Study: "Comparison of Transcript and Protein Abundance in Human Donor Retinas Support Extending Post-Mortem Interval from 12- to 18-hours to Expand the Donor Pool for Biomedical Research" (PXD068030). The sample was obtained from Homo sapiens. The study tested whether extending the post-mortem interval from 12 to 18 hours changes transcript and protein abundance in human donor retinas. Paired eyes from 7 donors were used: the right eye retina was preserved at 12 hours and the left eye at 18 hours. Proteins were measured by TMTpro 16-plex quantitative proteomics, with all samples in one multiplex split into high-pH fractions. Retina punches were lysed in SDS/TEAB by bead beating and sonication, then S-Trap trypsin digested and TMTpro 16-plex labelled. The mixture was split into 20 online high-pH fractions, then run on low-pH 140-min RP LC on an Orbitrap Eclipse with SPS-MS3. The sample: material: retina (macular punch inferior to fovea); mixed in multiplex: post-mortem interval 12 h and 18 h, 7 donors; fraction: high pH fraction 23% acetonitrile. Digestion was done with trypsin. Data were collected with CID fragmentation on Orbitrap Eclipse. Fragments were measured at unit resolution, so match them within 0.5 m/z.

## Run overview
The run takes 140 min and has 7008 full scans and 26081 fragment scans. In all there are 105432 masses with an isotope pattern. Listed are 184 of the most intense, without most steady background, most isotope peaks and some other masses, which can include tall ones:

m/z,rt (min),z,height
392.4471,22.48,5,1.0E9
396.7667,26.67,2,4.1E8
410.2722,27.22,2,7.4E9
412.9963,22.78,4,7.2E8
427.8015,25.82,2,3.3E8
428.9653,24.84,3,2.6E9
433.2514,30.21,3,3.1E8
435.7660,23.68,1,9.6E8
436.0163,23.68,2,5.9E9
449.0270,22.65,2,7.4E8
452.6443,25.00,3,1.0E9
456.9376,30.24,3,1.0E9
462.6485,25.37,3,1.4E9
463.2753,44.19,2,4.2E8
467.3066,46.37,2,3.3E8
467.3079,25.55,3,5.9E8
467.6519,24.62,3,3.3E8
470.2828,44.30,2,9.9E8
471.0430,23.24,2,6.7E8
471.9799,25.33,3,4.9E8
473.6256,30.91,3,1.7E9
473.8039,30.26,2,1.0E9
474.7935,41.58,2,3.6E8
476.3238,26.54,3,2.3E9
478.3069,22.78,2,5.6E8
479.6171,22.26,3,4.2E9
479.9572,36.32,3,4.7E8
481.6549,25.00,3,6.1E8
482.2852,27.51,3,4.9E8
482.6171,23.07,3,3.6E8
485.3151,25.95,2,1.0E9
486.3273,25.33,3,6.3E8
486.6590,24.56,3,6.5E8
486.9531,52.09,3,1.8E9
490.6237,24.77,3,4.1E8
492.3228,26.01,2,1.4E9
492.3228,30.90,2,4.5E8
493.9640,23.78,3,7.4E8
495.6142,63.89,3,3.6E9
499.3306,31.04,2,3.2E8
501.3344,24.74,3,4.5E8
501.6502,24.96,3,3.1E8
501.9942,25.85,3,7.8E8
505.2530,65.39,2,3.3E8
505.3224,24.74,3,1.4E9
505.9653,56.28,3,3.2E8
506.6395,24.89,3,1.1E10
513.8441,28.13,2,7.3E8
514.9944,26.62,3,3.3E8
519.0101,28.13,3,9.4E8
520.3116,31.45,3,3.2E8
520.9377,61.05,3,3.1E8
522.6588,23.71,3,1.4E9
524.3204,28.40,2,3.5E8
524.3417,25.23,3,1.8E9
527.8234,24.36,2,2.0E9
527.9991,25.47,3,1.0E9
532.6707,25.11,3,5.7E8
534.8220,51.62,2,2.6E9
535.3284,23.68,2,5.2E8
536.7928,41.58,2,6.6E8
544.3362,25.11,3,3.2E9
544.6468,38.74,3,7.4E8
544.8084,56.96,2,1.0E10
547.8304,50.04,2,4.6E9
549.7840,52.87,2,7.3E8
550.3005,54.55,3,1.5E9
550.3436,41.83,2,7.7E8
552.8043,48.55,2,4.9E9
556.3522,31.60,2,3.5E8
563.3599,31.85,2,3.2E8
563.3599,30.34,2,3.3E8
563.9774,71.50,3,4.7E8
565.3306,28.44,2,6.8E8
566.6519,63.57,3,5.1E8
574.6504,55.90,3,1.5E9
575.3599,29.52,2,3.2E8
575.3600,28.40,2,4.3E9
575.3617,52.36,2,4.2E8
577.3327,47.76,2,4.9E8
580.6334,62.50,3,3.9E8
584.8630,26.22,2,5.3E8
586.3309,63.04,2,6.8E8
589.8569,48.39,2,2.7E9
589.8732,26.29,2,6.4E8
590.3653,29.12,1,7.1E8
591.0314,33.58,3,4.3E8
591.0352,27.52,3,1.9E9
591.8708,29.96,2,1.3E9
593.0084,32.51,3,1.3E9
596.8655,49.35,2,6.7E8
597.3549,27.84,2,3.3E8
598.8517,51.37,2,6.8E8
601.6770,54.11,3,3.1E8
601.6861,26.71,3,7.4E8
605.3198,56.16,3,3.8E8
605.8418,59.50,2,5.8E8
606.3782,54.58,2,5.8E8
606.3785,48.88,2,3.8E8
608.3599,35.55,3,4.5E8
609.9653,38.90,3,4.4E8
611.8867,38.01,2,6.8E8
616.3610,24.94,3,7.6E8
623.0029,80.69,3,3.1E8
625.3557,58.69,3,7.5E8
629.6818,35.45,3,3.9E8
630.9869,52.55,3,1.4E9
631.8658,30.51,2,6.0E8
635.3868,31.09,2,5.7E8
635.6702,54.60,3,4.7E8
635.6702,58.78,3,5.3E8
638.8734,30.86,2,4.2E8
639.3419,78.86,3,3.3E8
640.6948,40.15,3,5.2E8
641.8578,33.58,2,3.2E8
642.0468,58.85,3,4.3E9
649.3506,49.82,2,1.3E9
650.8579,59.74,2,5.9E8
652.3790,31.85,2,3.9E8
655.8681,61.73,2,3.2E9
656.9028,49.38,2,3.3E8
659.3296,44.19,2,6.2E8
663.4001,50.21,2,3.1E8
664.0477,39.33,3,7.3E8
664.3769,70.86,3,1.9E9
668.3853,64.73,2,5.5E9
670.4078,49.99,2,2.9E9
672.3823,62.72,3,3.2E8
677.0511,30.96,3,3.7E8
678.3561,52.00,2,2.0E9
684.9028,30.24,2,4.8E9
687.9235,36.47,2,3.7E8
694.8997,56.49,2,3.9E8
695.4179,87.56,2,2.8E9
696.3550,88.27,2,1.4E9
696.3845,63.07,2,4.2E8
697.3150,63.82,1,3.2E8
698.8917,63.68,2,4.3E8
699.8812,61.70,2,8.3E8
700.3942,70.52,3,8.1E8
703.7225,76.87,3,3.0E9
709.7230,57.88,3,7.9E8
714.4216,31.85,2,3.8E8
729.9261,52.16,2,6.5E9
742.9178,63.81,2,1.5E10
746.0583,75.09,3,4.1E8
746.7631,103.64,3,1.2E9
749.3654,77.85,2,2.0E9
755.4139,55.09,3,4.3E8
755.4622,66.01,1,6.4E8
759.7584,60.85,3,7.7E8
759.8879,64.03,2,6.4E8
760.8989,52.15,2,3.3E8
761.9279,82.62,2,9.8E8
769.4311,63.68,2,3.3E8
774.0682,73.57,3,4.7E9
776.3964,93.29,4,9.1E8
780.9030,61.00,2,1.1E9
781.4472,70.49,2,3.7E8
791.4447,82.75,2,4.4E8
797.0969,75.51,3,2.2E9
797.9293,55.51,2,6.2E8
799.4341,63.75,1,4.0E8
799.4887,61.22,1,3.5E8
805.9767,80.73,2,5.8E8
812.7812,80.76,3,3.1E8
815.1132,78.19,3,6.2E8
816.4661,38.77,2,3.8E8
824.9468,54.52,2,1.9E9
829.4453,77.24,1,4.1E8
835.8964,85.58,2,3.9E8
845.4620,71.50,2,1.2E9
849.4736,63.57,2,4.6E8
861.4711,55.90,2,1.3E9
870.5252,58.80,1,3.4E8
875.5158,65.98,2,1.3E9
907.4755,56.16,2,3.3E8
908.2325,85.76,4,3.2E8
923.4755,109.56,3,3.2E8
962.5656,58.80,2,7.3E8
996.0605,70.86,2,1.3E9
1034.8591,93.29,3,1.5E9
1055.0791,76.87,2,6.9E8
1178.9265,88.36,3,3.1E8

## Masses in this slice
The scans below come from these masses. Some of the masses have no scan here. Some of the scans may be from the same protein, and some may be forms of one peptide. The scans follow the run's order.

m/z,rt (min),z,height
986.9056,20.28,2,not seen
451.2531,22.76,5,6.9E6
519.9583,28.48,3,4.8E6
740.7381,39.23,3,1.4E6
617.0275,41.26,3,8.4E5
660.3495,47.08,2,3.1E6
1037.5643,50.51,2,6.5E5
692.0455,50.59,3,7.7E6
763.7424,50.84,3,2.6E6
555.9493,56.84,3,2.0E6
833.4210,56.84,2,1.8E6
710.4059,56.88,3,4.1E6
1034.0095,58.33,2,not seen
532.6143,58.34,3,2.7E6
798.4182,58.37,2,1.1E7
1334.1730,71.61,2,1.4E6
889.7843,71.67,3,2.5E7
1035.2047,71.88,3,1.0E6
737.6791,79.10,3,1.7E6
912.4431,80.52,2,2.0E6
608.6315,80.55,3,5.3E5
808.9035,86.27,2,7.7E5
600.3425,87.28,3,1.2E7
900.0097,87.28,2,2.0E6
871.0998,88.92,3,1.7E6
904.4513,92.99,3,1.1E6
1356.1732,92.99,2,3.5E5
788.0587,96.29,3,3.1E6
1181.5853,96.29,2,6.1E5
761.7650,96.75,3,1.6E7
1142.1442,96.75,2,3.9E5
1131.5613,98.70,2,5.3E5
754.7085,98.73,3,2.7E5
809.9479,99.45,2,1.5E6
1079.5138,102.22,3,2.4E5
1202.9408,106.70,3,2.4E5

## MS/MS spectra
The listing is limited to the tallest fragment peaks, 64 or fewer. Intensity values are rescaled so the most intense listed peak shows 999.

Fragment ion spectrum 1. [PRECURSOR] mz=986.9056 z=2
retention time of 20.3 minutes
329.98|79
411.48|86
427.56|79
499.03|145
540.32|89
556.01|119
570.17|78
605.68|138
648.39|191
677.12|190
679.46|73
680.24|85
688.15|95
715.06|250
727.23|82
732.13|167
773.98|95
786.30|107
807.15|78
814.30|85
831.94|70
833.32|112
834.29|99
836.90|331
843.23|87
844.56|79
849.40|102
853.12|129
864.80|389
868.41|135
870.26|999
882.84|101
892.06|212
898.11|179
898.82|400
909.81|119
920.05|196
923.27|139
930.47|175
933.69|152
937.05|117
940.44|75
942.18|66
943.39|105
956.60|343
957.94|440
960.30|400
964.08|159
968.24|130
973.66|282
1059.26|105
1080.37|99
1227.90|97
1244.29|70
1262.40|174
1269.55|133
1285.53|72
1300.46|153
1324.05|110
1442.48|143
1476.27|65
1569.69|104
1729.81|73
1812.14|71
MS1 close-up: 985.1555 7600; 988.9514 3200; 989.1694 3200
Proposed peptides: unidentified

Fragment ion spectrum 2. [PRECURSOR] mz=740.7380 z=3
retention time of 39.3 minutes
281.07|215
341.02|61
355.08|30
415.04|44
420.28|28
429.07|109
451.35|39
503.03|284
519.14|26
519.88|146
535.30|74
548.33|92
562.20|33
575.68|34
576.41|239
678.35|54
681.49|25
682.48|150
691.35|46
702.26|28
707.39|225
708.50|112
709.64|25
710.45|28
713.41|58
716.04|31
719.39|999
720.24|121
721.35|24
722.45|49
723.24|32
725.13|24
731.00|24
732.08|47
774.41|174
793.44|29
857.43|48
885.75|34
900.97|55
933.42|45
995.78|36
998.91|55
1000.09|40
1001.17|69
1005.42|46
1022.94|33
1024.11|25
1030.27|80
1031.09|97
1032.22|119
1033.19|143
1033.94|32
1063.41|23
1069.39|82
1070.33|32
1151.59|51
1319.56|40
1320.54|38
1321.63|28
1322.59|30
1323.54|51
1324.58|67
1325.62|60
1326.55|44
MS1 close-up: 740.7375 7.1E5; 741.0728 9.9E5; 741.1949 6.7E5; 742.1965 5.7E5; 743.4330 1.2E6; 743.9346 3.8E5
Proposed peptides:
  (+304.21)-DK(+304.21)GEIPDDM(+15.99)GSK(+304.21)	probable, 90%
Peak identities:
420.28 → b1
451.35 → y1
519.88 → b4 2+
535.30 → y7 2+
576.41 → b5 2+
682.48 → b7 2+
857.43 → y5
900.97 → y11 2+
1069.39 → y7
1070.33 → y7 M+1
1151.59 → b5

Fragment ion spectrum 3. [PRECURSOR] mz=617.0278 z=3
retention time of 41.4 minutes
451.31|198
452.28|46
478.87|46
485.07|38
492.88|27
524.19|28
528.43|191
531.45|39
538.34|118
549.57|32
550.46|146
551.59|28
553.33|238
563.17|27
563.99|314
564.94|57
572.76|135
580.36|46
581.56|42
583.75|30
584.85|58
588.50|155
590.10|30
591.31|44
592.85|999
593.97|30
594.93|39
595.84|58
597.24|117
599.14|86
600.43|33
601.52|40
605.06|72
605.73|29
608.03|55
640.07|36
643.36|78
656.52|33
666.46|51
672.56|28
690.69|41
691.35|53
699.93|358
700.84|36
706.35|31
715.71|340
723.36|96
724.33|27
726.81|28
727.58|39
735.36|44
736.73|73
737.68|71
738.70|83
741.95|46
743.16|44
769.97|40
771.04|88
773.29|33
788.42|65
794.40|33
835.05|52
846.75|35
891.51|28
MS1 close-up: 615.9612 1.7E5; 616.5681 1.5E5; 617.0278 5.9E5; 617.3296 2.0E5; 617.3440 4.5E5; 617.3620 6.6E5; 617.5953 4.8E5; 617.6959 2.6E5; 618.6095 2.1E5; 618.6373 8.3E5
Proposed peptides:
  (+304.21)-EVSPAPAVAGQSK(+304.21)	confident, 99%
Peak identities:
451.31 → y1
452.28 → y1 M+1
528.43 → b8 2+
538.34 → y2
563.99 → b9 2+
666.46 → y3
699.93 → b12 2+
723.36 → y4
724.33 → y4 M+1
788.42 → b5
794.40 → y5

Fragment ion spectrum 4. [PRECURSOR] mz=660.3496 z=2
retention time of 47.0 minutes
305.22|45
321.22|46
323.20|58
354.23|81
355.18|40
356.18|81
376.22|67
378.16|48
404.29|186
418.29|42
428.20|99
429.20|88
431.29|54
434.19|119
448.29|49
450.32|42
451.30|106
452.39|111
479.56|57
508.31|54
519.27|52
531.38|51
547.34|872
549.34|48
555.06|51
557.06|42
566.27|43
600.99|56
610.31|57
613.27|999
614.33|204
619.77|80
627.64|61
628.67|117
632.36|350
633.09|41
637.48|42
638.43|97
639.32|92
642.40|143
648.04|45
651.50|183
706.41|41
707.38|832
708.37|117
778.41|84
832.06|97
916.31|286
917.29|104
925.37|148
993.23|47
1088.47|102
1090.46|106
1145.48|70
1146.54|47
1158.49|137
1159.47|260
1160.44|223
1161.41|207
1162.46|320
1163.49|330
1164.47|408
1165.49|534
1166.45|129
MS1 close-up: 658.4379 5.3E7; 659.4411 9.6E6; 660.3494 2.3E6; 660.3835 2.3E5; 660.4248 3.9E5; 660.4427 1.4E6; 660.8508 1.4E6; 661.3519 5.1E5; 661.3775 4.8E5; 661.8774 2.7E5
Proposed peptides:
  (+304.21)-VSTDAFYGR	confident, 98%
Peak identities:
376.22 → a1
378.16 → y3-NH3
404.29 → b1
613.27 → y5
614.33 → y5 M+1
651.50 → precursor-H2O 2+
707.38 → b4
708.37 → b4 M+1
778.41 → b5
916.31 → y8
917.29 → y8 M+1
925.37 → b6
1088.47 → b7
1145.48 → b8
1146.54 → b8 M+1

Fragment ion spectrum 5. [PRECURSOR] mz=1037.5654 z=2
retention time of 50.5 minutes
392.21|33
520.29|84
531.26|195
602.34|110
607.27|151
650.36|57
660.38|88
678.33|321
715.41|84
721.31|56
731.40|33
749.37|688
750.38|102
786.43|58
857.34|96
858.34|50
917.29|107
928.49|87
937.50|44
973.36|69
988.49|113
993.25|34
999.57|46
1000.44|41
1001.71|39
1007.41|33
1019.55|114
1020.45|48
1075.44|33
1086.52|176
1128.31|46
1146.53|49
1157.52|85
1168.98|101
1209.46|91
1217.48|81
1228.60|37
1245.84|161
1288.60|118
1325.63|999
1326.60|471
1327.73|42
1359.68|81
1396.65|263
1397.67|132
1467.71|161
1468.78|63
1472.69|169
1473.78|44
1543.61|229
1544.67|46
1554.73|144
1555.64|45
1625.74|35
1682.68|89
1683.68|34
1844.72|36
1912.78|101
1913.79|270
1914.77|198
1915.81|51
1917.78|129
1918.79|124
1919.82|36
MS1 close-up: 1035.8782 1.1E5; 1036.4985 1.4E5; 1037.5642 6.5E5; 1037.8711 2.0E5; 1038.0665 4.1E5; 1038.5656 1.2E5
Proposed peptides:
  (+304.21)-SGASAAPAASAAAALAPSATR	confident, 99%
Peak identities:
392.21 → b1
520.29 → b3
531.26 → y5
602.34 → y6
607.27 → b4
650.36 → a5
660.38 → b5-H2O
678.33 → b5
715.41 → y7
721.31 → a6
731.40 → b6-H2O
749.37 → b6
750.38 → b6 M+1
786.43 → y8
857.34 → y9
858.34 → y9 M+1
917.29 → b8
928.49 → y10
988.49 → b9
999.57 → y11
1075.44 → b10
1086.52 → y12
1146.53 → b11
1157.52 → y13
1217.48 → b12
1228.60 → y14
1288.60 → b13
1325.63 → y15
1326.60 → y15 M+1
1359.68 → b14
1396.65 → y16
1397.67 → y16 M+1
1467.71 → y17
1468.78 → y17 M+1
1472.69 → b15
1473.78 → b15 M+1
1554.73 → y18
1555.64 → y18 M+1
1625.74 → y19
1682.68 → y20
1683.68 → y20 M+1

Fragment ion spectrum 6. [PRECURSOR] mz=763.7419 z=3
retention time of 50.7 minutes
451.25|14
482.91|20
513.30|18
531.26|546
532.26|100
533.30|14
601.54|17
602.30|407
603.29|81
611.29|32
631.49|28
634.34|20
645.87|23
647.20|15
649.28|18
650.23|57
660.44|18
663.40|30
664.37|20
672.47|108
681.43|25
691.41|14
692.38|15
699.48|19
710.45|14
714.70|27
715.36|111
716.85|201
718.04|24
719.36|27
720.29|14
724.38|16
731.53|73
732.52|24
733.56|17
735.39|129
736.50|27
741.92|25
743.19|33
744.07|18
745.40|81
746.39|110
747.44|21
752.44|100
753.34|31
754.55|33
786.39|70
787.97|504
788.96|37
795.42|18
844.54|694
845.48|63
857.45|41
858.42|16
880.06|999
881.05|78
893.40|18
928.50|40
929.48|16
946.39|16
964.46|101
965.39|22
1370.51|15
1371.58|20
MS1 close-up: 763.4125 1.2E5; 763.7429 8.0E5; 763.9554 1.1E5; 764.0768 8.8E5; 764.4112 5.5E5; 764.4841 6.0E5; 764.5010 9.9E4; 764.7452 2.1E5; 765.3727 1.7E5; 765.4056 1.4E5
Relative to scan 5, this peptide measures about 215.09 Da heavier. The peaks in common include that scan's y5, y6, y7, y8, y9 and y10. Moved by the same mass: scan 5's b3 to 735.39 (b6 here), b6 to 964.46 (b9 here).
Proposed peptides:
  (+304.21)-SGASGASAAPAASAAAALAPSATR	probable, 90%
Peak identities:
531.26 → y5
532.26 → y5 M+1
602.30 → y6
603.29 → y6 M+1
645.87 → b13 2+
663.40 → y15 2+
664.37 → b5
672.47 → b14-H2O 2+
681.43 → b14 2+
715.36 → y7
716.85 → b15 2+
735.39 → b6
736.50 → b6 M+1
752.44 → b16 2+
786.39 → y8
787.97 → b17 2+
844.54 → b18 2+
857.45 → y9
858.42 → y9 M+1
880.06 → b19 2+
928.50 → y10
929.48 → y10 M+1
964.46 → b9
965.39 → b9 M+1

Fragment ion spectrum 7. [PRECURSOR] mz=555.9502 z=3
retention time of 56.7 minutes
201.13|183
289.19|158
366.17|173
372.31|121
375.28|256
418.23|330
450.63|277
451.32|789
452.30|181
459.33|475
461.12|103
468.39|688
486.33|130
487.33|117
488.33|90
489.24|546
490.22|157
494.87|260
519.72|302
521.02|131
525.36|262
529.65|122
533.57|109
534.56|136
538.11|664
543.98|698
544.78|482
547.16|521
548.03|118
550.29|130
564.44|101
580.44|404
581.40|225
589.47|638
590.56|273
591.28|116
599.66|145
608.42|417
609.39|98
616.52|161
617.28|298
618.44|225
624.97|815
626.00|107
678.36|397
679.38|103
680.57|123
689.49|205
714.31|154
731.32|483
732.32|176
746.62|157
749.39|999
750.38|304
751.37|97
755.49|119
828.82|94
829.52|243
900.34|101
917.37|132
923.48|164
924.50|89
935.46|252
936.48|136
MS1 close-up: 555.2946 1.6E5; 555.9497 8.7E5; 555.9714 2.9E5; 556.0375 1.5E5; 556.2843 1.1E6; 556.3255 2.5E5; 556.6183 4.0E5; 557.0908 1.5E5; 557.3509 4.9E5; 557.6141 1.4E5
Proposed peptides:
  (+304.21)-ELMAWNQAENR	confident, 99%
Peak identities:
289.19 → y2
366.17 → y6 2+
418.23 → y3
459.33 → y7 2+
468.39 → b5 2+
489.24 → y4
490.22 → y4 M+1
494.87 → y8 2+
525.36 → b6 2+
580.44 → b7-H2O 2+
589.47 → b7 2+
617.28 → y5
624.97 → b8 2+
678.36 → b3
679.38 → b3 M+1
689.49 → b9 2+
714.31 → y6-NH3
731.32 → y6
732.32 → y6 M+1
746.62 → b10 2+
749.39 → b4
750.38 → b4 M+1
900.34 → y7-NH3
917.37 → y7
935.46 → b5
936.48 → b5 M+1

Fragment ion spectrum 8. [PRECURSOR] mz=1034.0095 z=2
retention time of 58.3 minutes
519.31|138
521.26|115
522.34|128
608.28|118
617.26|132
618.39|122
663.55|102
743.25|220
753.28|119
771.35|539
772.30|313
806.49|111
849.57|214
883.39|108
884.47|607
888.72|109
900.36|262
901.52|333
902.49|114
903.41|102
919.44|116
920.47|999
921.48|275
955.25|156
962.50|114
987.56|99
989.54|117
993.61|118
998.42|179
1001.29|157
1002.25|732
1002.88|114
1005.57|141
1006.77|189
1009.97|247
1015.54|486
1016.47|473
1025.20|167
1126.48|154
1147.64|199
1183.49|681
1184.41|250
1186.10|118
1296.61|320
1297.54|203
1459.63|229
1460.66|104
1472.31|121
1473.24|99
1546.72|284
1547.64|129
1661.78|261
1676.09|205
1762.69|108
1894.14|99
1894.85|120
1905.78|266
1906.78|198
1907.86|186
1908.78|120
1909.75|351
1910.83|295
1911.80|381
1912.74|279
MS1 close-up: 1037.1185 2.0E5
Proposed peptides:
  (+304.21)-SESYIGGNC(+57.02)YILSGSR	confident, 99%
Peak identities:
519.31 → y5
521.26 → b2
608.28 → b3
753.28 → b4-H2O
771.35 → b4
772.30 → b4 M+1
884.47 → b5
998.42 → b7
1025.20 → precursor-H2O 2+
1126.48 → y10
1183.49 → y11
1184.41 → y11 M+1
1296.61 → y12
1297.54 → y12 M+1
1459.63 → y13
1460.66 → y13 M+1
1546.72 → y14
1547.64 → y14 M+1
1661.78 → b12

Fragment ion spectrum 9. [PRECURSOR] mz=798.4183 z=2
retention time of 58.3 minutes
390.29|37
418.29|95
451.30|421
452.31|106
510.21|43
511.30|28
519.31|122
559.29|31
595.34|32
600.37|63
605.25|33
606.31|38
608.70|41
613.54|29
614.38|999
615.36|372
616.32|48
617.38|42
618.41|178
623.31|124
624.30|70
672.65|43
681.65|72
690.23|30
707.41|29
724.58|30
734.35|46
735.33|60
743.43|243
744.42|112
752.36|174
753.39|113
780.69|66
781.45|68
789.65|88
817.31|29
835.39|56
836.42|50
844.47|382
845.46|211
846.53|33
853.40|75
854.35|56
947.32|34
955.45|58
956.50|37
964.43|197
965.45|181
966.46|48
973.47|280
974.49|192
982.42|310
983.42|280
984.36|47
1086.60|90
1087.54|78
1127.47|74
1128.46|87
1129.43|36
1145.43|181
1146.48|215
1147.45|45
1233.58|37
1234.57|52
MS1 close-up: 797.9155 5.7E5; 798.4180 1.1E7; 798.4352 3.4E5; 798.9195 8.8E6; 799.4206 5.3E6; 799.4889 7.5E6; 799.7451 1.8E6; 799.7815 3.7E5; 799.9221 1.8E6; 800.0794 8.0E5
Proposed peptides:
  FSQFLETEYK(+304.21)	confident, 99%
Peak identities:
451.30 → y1
452.31 → y1 M+1
510.21 → b4
595.34 → a5
605.25 → b5-H2O
606.31 → b5-NH3
614.38 → y2
615.36 → y2 M+1
623.31 → b5
734.35 → b6-H2O
735.33 → b6-NH3
743.43 → y3
744.42 → y3 M+1
752.36 → b6
789.65 → precursor-H2O 2+
835.39 → b7-H2O
844.47 → y4
845.46 → y4 M+1
853.40 → b7
955.45 → y5-H2O
964.43 → b8-H2O
973.47 → y5
974.49 → y5 M+1
982.42 → b8
1086.60 → y6
1087.54 → y6 M+1
1127.47 → b9-H2O
1128.46 → b9-NH3
1129.43 → b9-NH3 M+1
1145.43 → b9
1233.58 → y7

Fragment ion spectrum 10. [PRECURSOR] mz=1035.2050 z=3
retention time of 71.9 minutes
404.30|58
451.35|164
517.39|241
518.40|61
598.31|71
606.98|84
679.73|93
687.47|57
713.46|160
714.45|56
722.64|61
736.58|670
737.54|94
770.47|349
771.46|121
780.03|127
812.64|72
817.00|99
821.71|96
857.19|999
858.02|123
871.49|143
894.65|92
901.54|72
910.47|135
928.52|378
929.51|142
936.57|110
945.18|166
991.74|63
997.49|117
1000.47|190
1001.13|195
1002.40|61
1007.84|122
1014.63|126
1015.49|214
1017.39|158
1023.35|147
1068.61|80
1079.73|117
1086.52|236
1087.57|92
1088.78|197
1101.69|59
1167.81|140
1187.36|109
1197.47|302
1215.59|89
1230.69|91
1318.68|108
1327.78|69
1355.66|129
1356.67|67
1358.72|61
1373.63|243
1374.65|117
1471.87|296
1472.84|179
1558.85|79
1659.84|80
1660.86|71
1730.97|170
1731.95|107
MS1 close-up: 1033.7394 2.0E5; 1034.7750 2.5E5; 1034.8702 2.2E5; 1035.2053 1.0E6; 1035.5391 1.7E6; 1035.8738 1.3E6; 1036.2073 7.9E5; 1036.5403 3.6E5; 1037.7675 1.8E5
Proposed peptides:
  (+304.21)-VIPATDLSEQISTAGTEASGTGN(+0.98)M(+15.99)K(+304.21)	confident, 98%
Peak identities:
404.30 → b1
451.35 → y1
517.39 → b2
518.40 → b2 M+1
598.31 → y2
687.47 → y11 2+
713.46 → y3
714.45 → y3 M+1
736.58 → b11 2+
770.47 → y4
771.46 → y4 M+1
780.03 → b12 2+
817.00 → y14 2+
821.71 → b13-H2O 2+
857.19 → b14-H2O 2+
871.49 → y5
894.65 → b15 2+
901.54 → b6
910.47 → y6-H2O
928.52 → y6
929.51 → y6 M+1
945.18 → b16 2+
997.49 → y7-H2O
1000.47 → b17-H2O 2+
1002.40 → y17 2+
1014.63 → b7
1015.49 → y7
1068.61 → y8-H2O
1079.73 → b19-H2O 2+
1086.52 → y8
1087.57 → y8 M+1
1088.78 → b19 2+
1101.69 → b8
1167.81 → b21 2+
1187.36 → b22-H2O 2+
1215.59 → y9
1230.69 → b9
1355.66 → y11-H2O
1358.72 → b10
1373.63 → y11
1374.65 → y11 M+1
1471.87 → b11
1472.84 → b11 M+1
1558.85 → b12
1659.84 → b13
1660.86 → b13 M+1
1730.97 → b14
1731.95 → b14 M+1

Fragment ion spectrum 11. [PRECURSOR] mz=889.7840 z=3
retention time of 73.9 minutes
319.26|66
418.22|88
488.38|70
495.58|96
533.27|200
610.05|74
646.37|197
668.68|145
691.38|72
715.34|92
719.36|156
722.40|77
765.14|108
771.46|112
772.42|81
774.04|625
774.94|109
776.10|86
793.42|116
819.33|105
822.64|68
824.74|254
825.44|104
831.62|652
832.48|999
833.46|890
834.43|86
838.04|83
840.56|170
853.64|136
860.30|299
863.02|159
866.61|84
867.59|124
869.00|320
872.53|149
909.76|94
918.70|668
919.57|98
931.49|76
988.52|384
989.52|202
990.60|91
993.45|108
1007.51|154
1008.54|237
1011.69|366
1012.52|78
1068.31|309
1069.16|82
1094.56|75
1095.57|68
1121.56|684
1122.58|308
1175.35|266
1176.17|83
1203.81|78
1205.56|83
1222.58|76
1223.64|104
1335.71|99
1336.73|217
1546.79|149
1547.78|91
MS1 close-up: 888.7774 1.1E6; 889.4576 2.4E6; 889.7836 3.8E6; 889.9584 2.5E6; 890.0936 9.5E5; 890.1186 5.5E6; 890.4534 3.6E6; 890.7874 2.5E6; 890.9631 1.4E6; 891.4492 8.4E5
Proposed peptides:
  (+304.21)-VASEQSSQPTC(+57.02)TVGVWIDVGSR	confident, 99%
Peak identities:
319.26 → y3
418.22 → y4
533.27 → y5
610.05 → b9 2+
646.37 → y6
691.38 → b4
774.04 → y14 2+
819.33 → b5
831.62 → b13-H2O 2+
832.48 → y7
838.04 → y15 2+
840.56 → b13 2+
869.00 → b14 2+
872.53 → y16-H2O 2+
918.70 → b15 2+
931.49 → y8
988.52 → y9
989.52 → y9 M+1
993.45 → b7
1011.69 → b16 2+
1068.31 → b17 2+
1121.56 → b8
1122.58 → b8 M+1
1175.35 → b19 2+
1203.81 → b20 2+
1546.79 → y14
1547.78 → y14 M+1

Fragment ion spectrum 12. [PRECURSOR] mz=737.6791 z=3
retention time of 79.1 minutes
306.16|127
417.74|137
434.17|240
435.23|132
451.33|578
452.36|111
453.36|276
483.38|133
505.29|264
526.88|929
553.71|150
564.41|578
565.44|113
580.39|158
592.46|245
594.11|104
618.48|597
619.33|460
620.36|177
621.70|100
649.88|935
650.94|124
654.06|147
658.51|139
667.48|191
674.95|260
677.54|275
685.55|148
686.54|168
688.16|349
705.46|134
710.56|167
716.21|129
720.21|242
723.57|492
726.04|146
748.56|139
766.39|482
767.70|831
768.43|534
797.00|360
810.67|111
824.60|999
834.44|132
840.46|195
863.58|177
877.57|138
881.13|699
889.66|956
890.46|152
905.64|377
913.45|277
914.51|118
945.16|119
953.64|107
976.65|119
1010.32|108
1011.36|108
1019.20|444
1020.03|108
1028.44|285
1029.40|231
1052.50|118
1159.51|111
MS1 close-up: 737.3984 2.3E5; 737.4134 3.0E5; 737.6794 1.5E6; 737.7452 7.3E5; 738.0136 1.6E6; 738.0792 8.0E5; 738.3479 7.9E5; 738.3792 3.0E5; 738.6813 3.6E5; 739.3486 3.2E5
Proposed peptides:
  (+304.21)-GITEEAM(+15.99)MDFFNAQMR	probable, 85%
Peak identities:
306.16 → y2
434.17 → y3
505.29 → y4
580.39 → y9 2+
592.46 → b8 2+
619.33 → y5
620.36 → y5 M+1
649.88 → b9 2+
654.06 → y10 2+
705.46 → b4
723.57 → b10 2+
766.39 → y6
797.00 → b11 2+
834.44 → b5
877.57 → a6
889.66 → b13 2+
905.64 → b6
913.45 → y7
914.51 → y7 M+1
953.64 → b14 2+
1019.20 → b15 2+
1028.44 → y8
1029.40 → y8 M+1
1052.50 → b7
1159.51 → y9

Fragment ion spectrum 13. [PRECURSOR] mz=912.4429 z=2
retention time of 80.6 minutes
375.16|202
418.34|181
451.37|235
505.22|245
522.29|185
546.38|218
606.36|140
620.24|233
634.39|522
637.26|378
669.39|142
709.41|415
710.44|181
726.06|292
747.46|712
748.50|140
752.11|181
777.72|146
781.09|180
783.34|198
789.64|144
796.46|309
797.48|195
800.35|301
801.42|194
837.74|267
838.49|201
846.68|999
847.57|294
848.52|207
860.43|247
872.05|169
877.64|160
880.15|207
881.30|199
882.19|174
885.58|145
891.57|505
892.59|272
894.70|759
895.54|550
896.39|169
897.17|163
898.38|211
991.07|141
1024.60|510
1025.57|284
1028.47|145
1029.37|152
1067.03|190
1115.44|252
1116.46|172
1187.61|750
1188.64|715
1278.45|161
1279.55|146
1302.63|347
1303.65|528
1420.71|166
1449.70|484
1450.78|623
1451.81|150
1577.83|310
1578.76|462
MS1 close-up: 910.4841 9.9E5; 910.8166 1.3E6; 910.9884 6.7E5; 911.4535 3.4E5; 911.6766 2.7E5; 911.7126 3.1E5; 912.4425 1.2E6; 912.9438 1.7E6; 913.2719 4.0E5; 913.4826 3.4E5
Proposed peptides:
  (+304.21)-LQYSLDYDFQNN	confident, 99%
Peak identities:
375.16 → y3
418.34 → b1
505.22 → y4-NH3
522.29 → y4
546.38 → b2
620.24 → y5-NH3
637.26 → y5
709.41 → b3
710.44 → b3 M+1
783.34 → y6-NH3
796.46 → b4
797.48 → b4 M+1
800.35 → y6
801.42 → y6 M+1
891.57 → b5-H2O
1024.60 → b6
1025.57 → b6 M+1
1028.47 → y8
1115.44 → y9
1116.46 → y9 M+1
1187.61 → b7
1278.45 → y10
1279.55 → y10 M+1
1302.63 → b8
1449.70 → b9
1577.83 → b10

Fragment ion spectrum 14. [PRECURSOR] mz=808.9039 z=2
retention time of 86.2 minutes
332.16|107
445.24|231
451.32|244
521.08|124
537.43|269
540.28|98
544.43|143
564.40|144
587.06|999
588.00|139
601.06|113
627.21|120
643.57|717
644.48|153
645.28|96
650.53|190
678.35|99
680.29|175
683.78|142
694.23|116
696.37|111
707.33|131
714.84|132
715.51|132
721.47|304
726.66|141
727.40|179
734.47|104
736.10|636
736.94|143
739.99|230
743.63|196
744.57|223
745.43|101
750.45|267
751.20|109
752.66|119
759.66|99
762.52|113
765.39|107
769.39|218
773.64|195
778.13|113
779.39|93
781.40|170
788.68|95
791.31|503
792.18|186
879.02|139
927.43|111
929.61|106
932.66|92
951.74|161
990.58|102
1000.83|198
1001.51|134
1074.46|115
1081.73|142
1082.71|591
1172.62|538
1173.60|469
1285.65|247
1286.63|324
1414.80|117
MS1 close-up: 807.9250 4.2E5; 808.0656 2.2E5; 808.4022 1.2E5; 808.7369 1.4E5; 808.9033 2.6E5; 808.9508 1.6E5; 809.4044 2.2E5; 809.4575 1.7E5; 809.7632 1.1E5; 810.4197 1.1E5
Proposed peptides:
  (+304.21)-IDDMM(+15.99)FVLQGQ	possible, 50%
Peak identities:
332.16 → y3
445.24 → y4
544.43 → y5
779.39 → b4
1172.62 → b7
1173.60 → b7 M+1
1285.65 → b8

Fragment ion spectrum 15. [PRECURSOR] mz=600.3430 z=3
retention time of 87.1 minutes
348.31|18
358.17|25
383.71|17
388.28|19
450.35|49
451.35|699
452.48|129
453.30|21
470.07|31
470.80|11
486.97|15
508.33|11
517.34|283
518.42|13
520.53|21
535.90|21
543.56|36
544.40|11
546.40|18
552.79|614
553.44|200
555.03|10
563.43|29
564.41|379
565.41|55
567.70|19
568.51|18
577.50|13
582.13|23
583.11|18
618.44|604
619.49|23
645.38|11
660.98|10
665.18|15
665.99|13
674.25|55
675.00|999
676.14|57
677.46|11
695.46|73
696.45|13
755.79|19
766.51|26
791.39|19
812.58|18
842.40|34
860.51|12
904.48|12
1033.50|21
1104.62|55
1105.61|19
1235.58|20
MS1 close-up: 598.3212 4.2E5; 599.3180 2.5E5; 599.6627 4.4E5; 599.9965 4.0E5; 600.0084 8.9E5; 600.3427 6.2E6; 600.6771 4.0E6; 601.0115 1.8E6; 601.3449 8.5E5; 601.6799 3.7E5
Proposed peptides:
  (+304.21)-ELEDLEAMIK(+304.21)	confident, 99%
Peak identities:
451.35 → y1
452.48 → y1 M+1
517.34 → b6 2+
552.79 → b7 2+
564.41 → y2
565.41 → y2 M+1
618.44 → b8 2+
675.00 → b9 2+
695.46 → y3
696.45 → y3 M+1
766.51 → y4
904.48 → b5
1033.50 → b6
1104.62 → b7
1105.61 → b7 M+1
1235.58 → b8

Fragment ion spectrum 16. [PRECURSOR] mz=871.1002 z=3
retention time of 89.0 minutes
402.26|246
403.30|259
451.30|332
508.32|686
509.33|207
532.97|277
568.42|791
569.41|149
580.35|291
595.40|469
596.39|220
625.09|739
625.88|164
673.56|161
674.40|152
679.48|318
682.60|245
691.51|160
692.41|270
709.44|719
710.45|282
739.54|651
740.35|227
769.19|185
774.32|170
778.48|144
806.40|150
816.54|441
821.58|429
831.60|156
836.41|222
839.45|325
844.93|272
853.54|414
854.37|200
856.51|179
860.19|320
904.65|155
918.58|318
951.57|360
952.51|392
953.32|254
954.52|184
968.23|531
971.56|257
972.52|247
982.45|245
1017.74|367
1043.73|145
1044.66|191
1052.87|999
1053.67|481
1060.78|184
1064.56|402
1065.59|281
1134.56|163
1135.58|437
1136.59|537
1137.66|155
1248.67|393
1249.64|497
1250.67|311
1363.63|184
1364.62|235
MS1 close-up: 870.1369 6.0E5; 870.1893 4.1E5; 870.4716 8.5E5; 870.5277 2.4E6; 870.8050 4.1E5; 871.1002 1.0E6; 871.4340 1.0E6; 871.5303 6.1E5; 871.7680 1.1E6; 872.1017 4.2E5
Proposed peptides:
  (+304.21)-DDGLMDLAINDYDFNSGK(+304.21)	confident, 99%
Peak identities:
451.30 → y1
508.32 → y2
509.33 → y2 M+1
532.97 → b7 2+
595.40 → y3
596.39 → y3 M+1
625.09 → b9 2+
682.60 → y9 2+
691.51 → y4-H2O
692.41 → y4-NH3
709.44 → y4
710.45 → y4 M+1
739.54 → b11 2+
774.32 → y11 2+
836.41 → b5
856.51 → y5
971.56 → y6
1043.73 → b16-H2O 2+
1052.87 → b16 2+
1064.56 → b7
1065.59 → b7 M+1
1134.56 → y7
1135.58 → b8
1248.67 → b9
1249.64 → y8
1250.67 → y8 M+1
1363.63 → y9

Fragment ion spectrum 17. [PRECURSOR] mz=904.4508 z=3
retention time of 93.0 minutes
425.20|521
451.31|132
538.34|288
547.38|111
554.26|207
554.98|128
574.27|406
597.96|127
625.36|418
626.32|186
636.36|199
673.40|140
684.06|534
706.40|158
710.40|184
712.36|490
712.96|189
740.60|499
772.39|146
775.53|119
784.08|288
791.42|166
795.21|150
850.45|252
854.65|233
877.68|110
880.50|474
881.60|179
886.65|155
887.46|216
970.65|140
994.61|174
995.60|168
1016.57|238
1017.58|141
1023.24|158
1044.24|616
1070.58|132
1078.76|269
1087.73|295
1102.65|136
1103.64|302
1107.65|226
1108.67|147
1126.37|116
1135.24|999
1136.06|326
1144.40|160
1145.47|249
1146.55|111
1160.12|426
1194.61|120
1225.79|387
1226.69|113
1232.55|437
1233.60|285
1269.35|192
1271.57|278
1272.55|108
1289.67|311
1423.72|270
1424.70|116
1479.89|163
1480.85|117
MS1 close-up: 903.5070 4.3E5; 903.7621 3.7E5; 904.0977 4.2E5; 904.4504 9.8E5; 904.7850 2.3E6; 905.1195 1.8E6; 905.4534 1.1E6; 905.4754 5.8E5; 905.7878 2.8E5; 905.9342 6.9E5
Proposed peptides:
  (+304.21)-ELYGINLSDGLSEEDFSIYSR	confident, 99%
Peak identities:
425.20 → y3
538.34 → y4
547.38 → b2
625.36 → y5
626.32 → y5 M+1
673.40 → y11 2+
684.06 → b10 2+
710.40 → b3
740.60 → b11 2+
772.39 → y6
784.08 → b12 2+
880.50 → b5
881.60 → b5 M+1
887.46 → y7
970.65 → b15 2+
994.61 → b6
1016.57 → y8
1017.58 → y8 M+1
1044.24 → b16 2+
1078.76 → b17-H2O 2+
1087.73 → b17 2+
1107.65 → b7
1108.67 → b7 M+1
1135.24 → b18-H2O 2+
1144.40 → b18 2+
1145.47 → y9
1146.55 → y9 M+1
1194.61 → b8
1225.79 → b19 2+
1232.55 → y10
1233.60 → y10 M+1
1269.35 → b20 2+
1479.89 → b11
1480.85 → b11 M+1

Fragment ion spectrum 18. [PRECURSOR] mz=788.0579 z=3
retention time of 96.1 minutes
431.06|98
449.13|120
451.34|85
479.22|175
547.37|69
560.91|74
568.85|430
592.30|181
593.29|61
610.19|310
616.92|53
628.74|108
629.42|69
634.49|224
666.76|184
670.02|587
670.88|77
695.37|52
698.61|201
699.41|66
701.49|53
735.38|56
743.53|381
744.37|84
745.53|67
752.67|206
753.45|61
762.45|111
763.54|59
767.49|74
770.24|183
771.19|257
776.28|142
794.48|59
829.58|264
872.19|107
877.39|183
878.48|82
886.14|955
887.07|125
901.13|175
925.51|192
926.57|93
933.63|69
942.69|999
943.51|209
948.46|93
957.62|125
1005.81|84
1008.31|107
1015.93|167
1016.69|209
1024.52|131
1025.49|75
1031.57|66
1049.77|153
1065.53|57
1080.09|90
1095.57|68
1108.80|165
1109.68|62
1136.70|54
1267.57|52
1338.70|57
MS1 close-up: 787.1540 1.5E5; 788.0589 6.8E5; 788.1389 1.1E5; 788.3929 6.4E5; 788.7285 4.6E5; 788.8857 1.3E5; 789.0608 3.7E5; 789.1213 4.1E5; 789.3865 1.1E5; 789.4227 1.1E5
Proposed peptides:
  (+304.21)-SVDETTQAMAFDGIIFQGQ	probable, 90%
Peak identities:
479.22 → y4
568.85 → b8 2+
592.30 → y5
593.29 → y5 M+1
634.49 → b9 2+
670.02 → b10 2+
735.38 → b4
743.53 → b11 2+
762.45 → y7
763.54 → y7 M+1
829.58 → b13 2+
877.39 → y8
878.48 → y8 M+1
886.14 → b14 2+
933.63 → b15-H2O 2+
942.69 → b15 2+
1015.93 → b16 2+
1024.52 → y9
1025.49 → y9 M+1
1065.53 → b7
1080.09 → b17 2+
1095.57 → y10
1108.80 → b18 2+
1136.70 → b8
1267.57 → b9
1338.70 → b10

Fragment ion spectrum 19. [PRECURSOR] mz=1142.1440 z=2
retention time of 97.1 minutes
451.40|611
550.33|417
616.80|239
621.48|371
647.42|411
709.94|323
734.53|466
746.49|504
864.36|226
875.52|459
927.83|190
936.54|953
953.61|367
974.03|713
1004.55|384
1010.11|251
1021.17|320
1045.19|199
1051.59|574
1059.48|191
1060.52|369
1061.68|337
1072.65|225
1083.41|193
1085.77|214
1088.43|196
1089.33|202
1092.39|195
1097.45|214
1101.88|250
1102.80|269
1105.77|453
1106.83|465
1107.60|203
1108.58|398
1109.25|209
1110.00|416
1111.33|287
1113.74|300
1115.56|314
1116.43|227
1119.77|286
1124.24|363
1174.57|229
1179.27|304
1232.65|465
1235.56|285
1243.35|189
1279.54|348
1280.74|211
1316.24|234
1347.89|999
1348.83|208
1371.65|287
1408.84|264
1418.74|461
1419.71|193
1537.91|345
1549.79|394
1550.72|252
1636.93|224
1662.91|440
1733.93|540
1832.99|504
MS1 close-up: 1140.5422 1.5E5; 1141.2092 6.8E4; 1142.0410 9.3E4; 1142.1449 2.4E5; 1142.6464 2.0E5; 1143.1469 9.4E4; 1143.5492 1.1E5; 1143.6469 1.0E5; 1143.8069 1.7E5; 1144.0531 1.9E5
Proposed peptides:
  (+304.21)-TLQVEEEVDAMLAVK(+304.21)	confident, 99%
Peak identities:
451.40 → y1
550.33 → y2
621.48 → y3
647.42 → b3
734.53 → y4
746.49 → b4
875.52 → b5
936.54 → y6
1004.55 → b6
1051.59 → y7
1115.56 → b7-H2O
1116.43 → b7-H2O M+1
1232.65 → b8
1408.84 → y10
1418.74 → b10
1419.71 → b10 M+1
1537.91 → y11
1549.79 → b11
1550.72 → b11 M+1
1636.93 → y12
1662.91 → b12
1733.93 → b13
1832.99 → b14

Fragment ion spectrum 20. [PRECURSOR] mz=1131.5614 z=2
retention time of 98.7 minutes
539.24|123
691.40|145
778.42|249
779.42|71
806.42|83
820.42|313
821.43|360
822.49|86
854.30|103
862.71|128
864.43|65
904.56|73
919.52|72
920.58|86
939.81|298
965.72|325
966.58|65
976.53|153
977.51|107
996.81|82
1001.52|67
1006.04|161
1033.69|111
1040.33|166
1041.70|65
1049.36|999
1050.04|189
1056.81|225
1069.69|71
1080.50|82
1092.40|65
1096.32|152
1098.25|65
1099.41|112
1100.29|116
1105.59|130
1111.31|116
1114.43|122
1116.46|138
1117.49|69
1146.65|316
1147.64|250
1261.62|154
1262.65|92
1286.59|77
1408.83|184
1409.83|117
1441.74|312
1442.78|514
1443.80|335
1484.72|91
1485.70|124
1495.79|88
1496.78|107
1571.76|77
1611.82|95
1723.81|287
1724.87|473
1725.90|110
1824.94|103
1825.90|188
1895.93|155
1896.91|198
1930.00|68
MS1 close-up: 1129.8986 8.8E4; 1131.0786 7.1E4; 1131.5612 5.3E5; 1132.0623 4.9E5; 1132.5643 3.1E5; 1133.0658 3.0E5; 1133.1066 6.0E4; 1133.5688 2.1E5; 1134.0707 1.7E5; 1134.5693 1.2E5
Proposed peptides:
  (+304.21)-TGLDSPTGIDFSDITANSF	confident, 99%
Peak identities:
539.24 → y5
691.40 → b4
778.42 → b5
779.42 → b5 M+1
854.30 → y8
976.53 → b7
977.51 → b7 M+1
1001.52 → y9
1033.69 → b8
1099.41 → y10-NH3
1116.46 → y10
1117.49 → y10 M+1
1146.65 → b9
1147.64 → b9 M+1
1261.62 → b10
1262.65 → b10 M+1
1286.59 → y12
1408.83 → b11
1409.83 → b11 M+1
1484.72 → y14
1495.79 → b12
1571.76 → y15
1723.81 → b14
1824.94 → b15
1895.93 → b16
1896.91 → b16 M+1

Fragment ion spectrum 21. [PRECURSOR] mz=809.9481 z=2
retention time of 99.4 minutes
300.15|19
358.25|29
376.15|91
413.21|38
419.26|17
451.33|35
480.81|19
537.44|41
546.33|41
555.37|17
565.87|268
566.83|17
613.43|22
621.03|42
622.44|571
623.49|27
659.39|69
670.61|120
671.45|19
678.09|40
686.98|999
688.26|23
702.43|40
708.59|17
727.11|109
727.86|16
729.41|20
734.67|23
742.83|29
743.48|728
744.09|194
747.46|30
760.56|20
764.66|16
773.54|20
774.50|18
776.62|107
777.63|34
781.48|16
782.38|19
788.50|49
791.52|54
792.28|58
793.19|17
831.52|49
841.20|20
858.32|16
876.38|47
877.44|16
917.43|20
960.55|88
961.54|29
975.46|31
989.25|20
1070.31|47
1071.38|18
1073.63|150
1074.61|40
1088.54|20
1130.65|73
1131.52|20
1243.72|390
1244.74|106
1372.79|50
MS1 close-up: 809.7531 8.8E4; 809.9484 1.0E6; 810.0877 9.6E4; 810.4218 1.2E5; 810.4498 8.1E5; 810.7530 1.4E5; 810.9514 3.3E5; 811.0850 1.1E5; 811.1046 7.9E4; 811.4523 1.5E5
Proposed peptides:
  (+304.21)-NLGLEELGIELD	confident, 99%
Peak identities:
358.25 → y3-H2O
376.15 → y3
419.26 → b1
546.33 → y5
659.39 → y6
702.43 → b4
788.50 → y7
831.52 → b5
960.55 → b6
961.54 → b6 M+1
1073.63 → b7
1074.61 → b7 M+1
1130.65 → b8
1131.52 → b8 M+1
1243.72 → b9
1244.74 → b9 M+1
1372.79 → b10

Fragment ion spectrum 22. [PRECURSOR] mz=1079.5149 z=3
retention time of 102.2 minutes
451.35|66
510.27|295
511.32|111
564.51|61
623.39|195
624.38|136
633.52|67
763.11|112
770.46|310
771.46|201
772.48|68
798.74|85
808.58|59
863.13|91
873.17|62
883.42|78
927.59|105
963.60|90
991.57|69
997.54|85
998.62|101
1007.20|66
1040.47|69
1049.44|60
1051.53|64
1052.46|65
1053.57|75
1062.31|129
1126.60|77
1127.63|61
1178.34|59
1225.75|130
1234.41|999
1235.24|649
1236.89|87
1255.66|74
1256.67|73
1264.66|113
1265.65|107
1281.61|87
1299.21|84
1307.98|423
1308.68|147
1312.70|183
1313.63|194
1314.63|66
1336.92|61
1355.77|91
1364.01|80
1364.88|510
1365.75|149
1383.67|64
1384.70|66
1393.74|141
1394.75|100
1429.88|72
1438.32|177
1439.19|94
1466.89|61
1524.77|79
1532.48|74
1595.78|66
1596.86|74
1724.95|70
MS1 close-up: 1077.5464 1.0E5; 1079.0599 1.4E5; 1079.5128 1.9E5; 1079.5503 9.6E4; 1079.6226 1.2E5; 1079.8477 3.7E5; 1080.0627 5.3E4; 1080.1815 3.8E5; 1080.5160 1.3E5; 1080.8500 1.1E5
Proposed peptides:
  (+304.21)-TIGTMDGANVEMAEEAGEENLFIFGMR	confident, 99%
Peak identities:
510.27 → y4
511.32 → y4 M+1
623.39 → y5
763.11 → b12 2+
770.46 → y6
771.46 → y6 M+1
798.74 → b13 2+
808.58 → b5
863.13 → b14 2+
883.42 → y7
927.59 → b15 2+
991.57 → b17 2+
997.54 → y8
1051.53 → b8
1126.60 → y9
1127.63 → y9 M+1
1234.41 → b21 2+
1255.66 → y10
1256.67 → y10 M+1
1264.66 → b10
1265.65 → b10 M+1
1307.98 → b22 2+
1312.70 → y11
1364.01 → b23 2+
1383.67 → y12
1384.70 → y12 M+1
1393.74 → b11
1394.75 → b11 M+1
1524.77 → b12
1595.78 → b13
1596.86 → b13 M+1
1724.95 → b14

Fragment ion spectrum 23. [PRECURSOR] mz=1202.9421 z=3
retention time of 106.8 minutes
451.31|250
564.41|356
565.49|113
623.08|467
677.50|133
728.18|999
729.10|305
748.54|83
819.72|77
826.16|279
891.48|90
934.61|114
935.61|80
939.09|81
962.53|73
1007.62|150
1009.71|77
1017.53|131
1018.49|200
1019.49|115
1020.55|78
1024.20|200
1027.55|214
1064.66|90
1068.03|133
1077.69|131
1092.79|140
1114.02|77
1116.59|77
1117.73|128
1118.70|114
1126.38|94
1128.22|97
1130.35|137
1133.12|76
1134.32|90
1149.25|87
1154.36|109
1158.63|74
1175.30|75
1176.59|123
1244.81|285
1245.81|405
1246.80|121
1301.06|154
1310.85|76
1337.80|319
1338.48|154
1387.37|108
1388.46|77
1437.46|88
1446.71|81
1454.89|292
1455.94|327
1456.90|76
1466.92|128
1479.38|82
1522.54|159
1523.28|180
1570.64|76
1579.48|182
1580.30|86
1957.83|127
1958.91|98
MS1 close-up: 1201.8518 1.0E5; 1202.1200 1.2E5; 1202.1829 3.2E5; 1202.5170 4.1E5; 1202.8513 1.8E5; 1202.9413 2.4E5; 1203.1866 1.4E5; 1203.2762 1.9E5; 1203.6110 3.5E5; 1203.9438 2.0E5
Proposed peptides:
  (+304.21)-TMLEDLGMDDEGDDDPVPLPNVN(+0.98)AAILK(+304.21)	probable, 85%
  (+304.21)-TMLEDLGMDDEGDDDPVPLPN(+0.98)VNAAILK(+304.21)	unlikely, 15%
Localization is not certain.
Peak identities under the best match:
451.31 → y1
564.41 → y2
565.49 → y2 M+1
623.08 → y9 2+
677.50 → y3
728.18 → y11 2+
748.54 → y4
819.72 → y5
826.16 → y13 2+
934.61 → y6
935.61 → y6 M+1
1007.62 → b6
1027.55 → b16 2+ or y17 2+
1064.66 → b7
1068.03 → b17-H2O 2+
1116.59 → b18-H2O 2+
1149.25 → y19 2+
1244.81 → y9
1301.06 → y22 2+
1454.89 → y11
1479.38 → y25 2+
1522.54 → b26 2+

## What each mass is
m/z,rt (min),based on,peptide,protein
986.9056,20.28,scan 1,unlabelled,-
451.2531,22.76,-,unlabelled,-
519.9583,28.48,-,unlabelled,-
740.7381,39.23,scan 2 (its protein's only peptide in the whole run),(+304.21)-DK(+304.21)GEIPDDM(+15.99)GSK(+304.21),DLG1 (rests on one peptide)
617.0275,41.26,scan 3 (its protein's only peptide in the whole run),(+304.21)-EVSPAPAVAGQSK(+304.21),SIPA1L3 (rests on one peptide)
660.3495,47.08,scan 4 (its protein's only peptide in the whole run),(+304.21)-VSTDAFYGR,JCAD (rests on one peptide)
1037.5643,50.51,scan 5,(+304.21)-SGASAAPAASAAAALAPSATR,CENPV
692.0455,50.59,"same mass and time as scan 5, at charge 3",(+304.21)-SGASAAPAASAAAALAPSATR,CENPV
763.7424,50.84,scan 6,(+304.21)-SGASGASAAPAASAAAALAPSATR,CENPV
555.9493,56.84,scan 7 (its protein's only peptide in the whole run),(+304.21)-ELMAWNQAENR,MRPS26 (rests on one peptide)
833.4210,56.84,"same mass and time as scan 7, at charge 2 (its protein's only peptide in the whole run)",(+304.21)-ELMAWNQAENR,MRPS26 (rests on one peptide)
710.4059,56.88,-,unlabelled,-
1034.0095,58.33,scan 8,(+304.21)-SESYIGGNC(+57.02)YILSGSR,LRBA
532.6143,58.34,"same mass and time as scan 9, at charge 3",FSQFLETEYK(+304.21),PYGL
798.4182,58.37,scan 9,FSQFLETEYK(+304.21),PYGL
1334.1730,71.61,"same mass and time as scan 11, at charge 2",(+304.21)-VASEQSSQPTC(+57.02)TVGVWIDVGSR,UQCRC1
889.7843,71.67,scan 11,(+304.21)-VASEQSSQPTC(+57.02)TVGVWIDVGSR,UQCRC1
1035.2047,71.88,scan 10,(+304.21)-VIPATDLSEQISTAGTEASGTGN(+0.98)M(+15.99)K(+304.21),PYGL
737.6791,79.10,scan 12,(+304.21)-GITEEAM(+15.99)MDFFNAQMR,U2AF2
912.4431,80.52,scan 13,(+304.21)-LQYSLDYDFQNN,SYT1
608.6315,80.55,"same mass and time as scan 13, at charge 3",(+304.21)-LQYSLDYDFQNN,SYT1
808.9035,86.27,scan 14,(+304.21)-IDDMM(+15.99)FVLQGQ (only a guess),"UQCRC1, if the peptide is right"
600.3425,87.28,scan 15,(+304.21)-ELEDLEAMIK(+304.21),a variant or close relative of PRPF40A
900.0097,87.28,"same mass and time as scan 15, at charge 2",(+304.21)-ELEDLEAMIK(+304.21),a variant or close relative of PRPF40A
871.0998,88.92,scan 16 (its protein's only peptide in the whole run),(+304.21)-DDGLMDLAINDYDFNSGK(+304.21),DENND4A (rests on one peptide)
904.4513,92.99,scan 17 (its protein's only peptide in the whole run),(+304.21)-ELYGINLSDGLSEEDFSIYSR,FIG4 (rests on one peptide)
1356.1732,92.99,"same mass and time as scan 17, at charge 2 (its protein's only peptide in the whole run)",(+304.21)-ELYGINLSDGLSEEDFSIYSR,FIG4 (rests on one peptide)
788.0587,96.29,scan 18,(+304.21)-SVDETTQAMAFDGIIFQGQ,U2AF2
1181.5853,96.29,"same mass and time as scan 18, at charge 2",(+304.21)-SVDETTQAMAFDGIIFQGQ,U2AF2
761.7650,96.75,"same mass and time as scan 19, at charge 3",(+304.21)-TLQVEEEVDAMLAVK(+304.21),SYT1
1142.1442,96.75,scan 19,(+304.21)-TLQVEEEVDAMLAVK(+304.21),SYT1
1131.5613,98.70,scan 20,(+304.21)-TGLDSPTGIDFSDITANSF,FN1 (or a close relative)
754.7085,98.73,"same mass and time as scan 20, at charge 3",(+304.21)-TGLDSPTGIDFSDITANSF,FN1 (or a close relative)
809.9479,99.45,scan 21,(+304.21)-NLGLEELGIELD,DLD
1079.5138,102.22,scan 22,(+304.21)-TIGTMDGANVEMAEEAGEENLFIFGMR,PYGL
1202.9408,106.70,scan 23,(+304.21)-TMLEDLGMDDEGDDDPVPLPNVN(+0.98)AAILK(+304.21) (site uncertain),SKP1

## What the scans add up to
- Scans 5 and 6: 2 peptides of Centromere protein V (CENPV, Q7Z7K6). These scans cover residues 18-41 of its 275 residues.
- Scans 9, 10 and 22: 3 peptides of Glycogen phosphorylase, liver form (PYGL, P06737). These scans cover residues 546-555, 657-681 and 689-715 of its 847 residues.
- Scans 12 and 18: 2 peptides of Splicing factor U2AF 65 kDa subunit (U2AF2, P26368). These scans cover residues 159-174 and 204-222 of its 475 residues.
- Scans 13 and 19: 2 peptides of Synaptotagmin-1 (SYT1, P21579). These scans cover residues 146-157 and 407-421 of its 422 residues.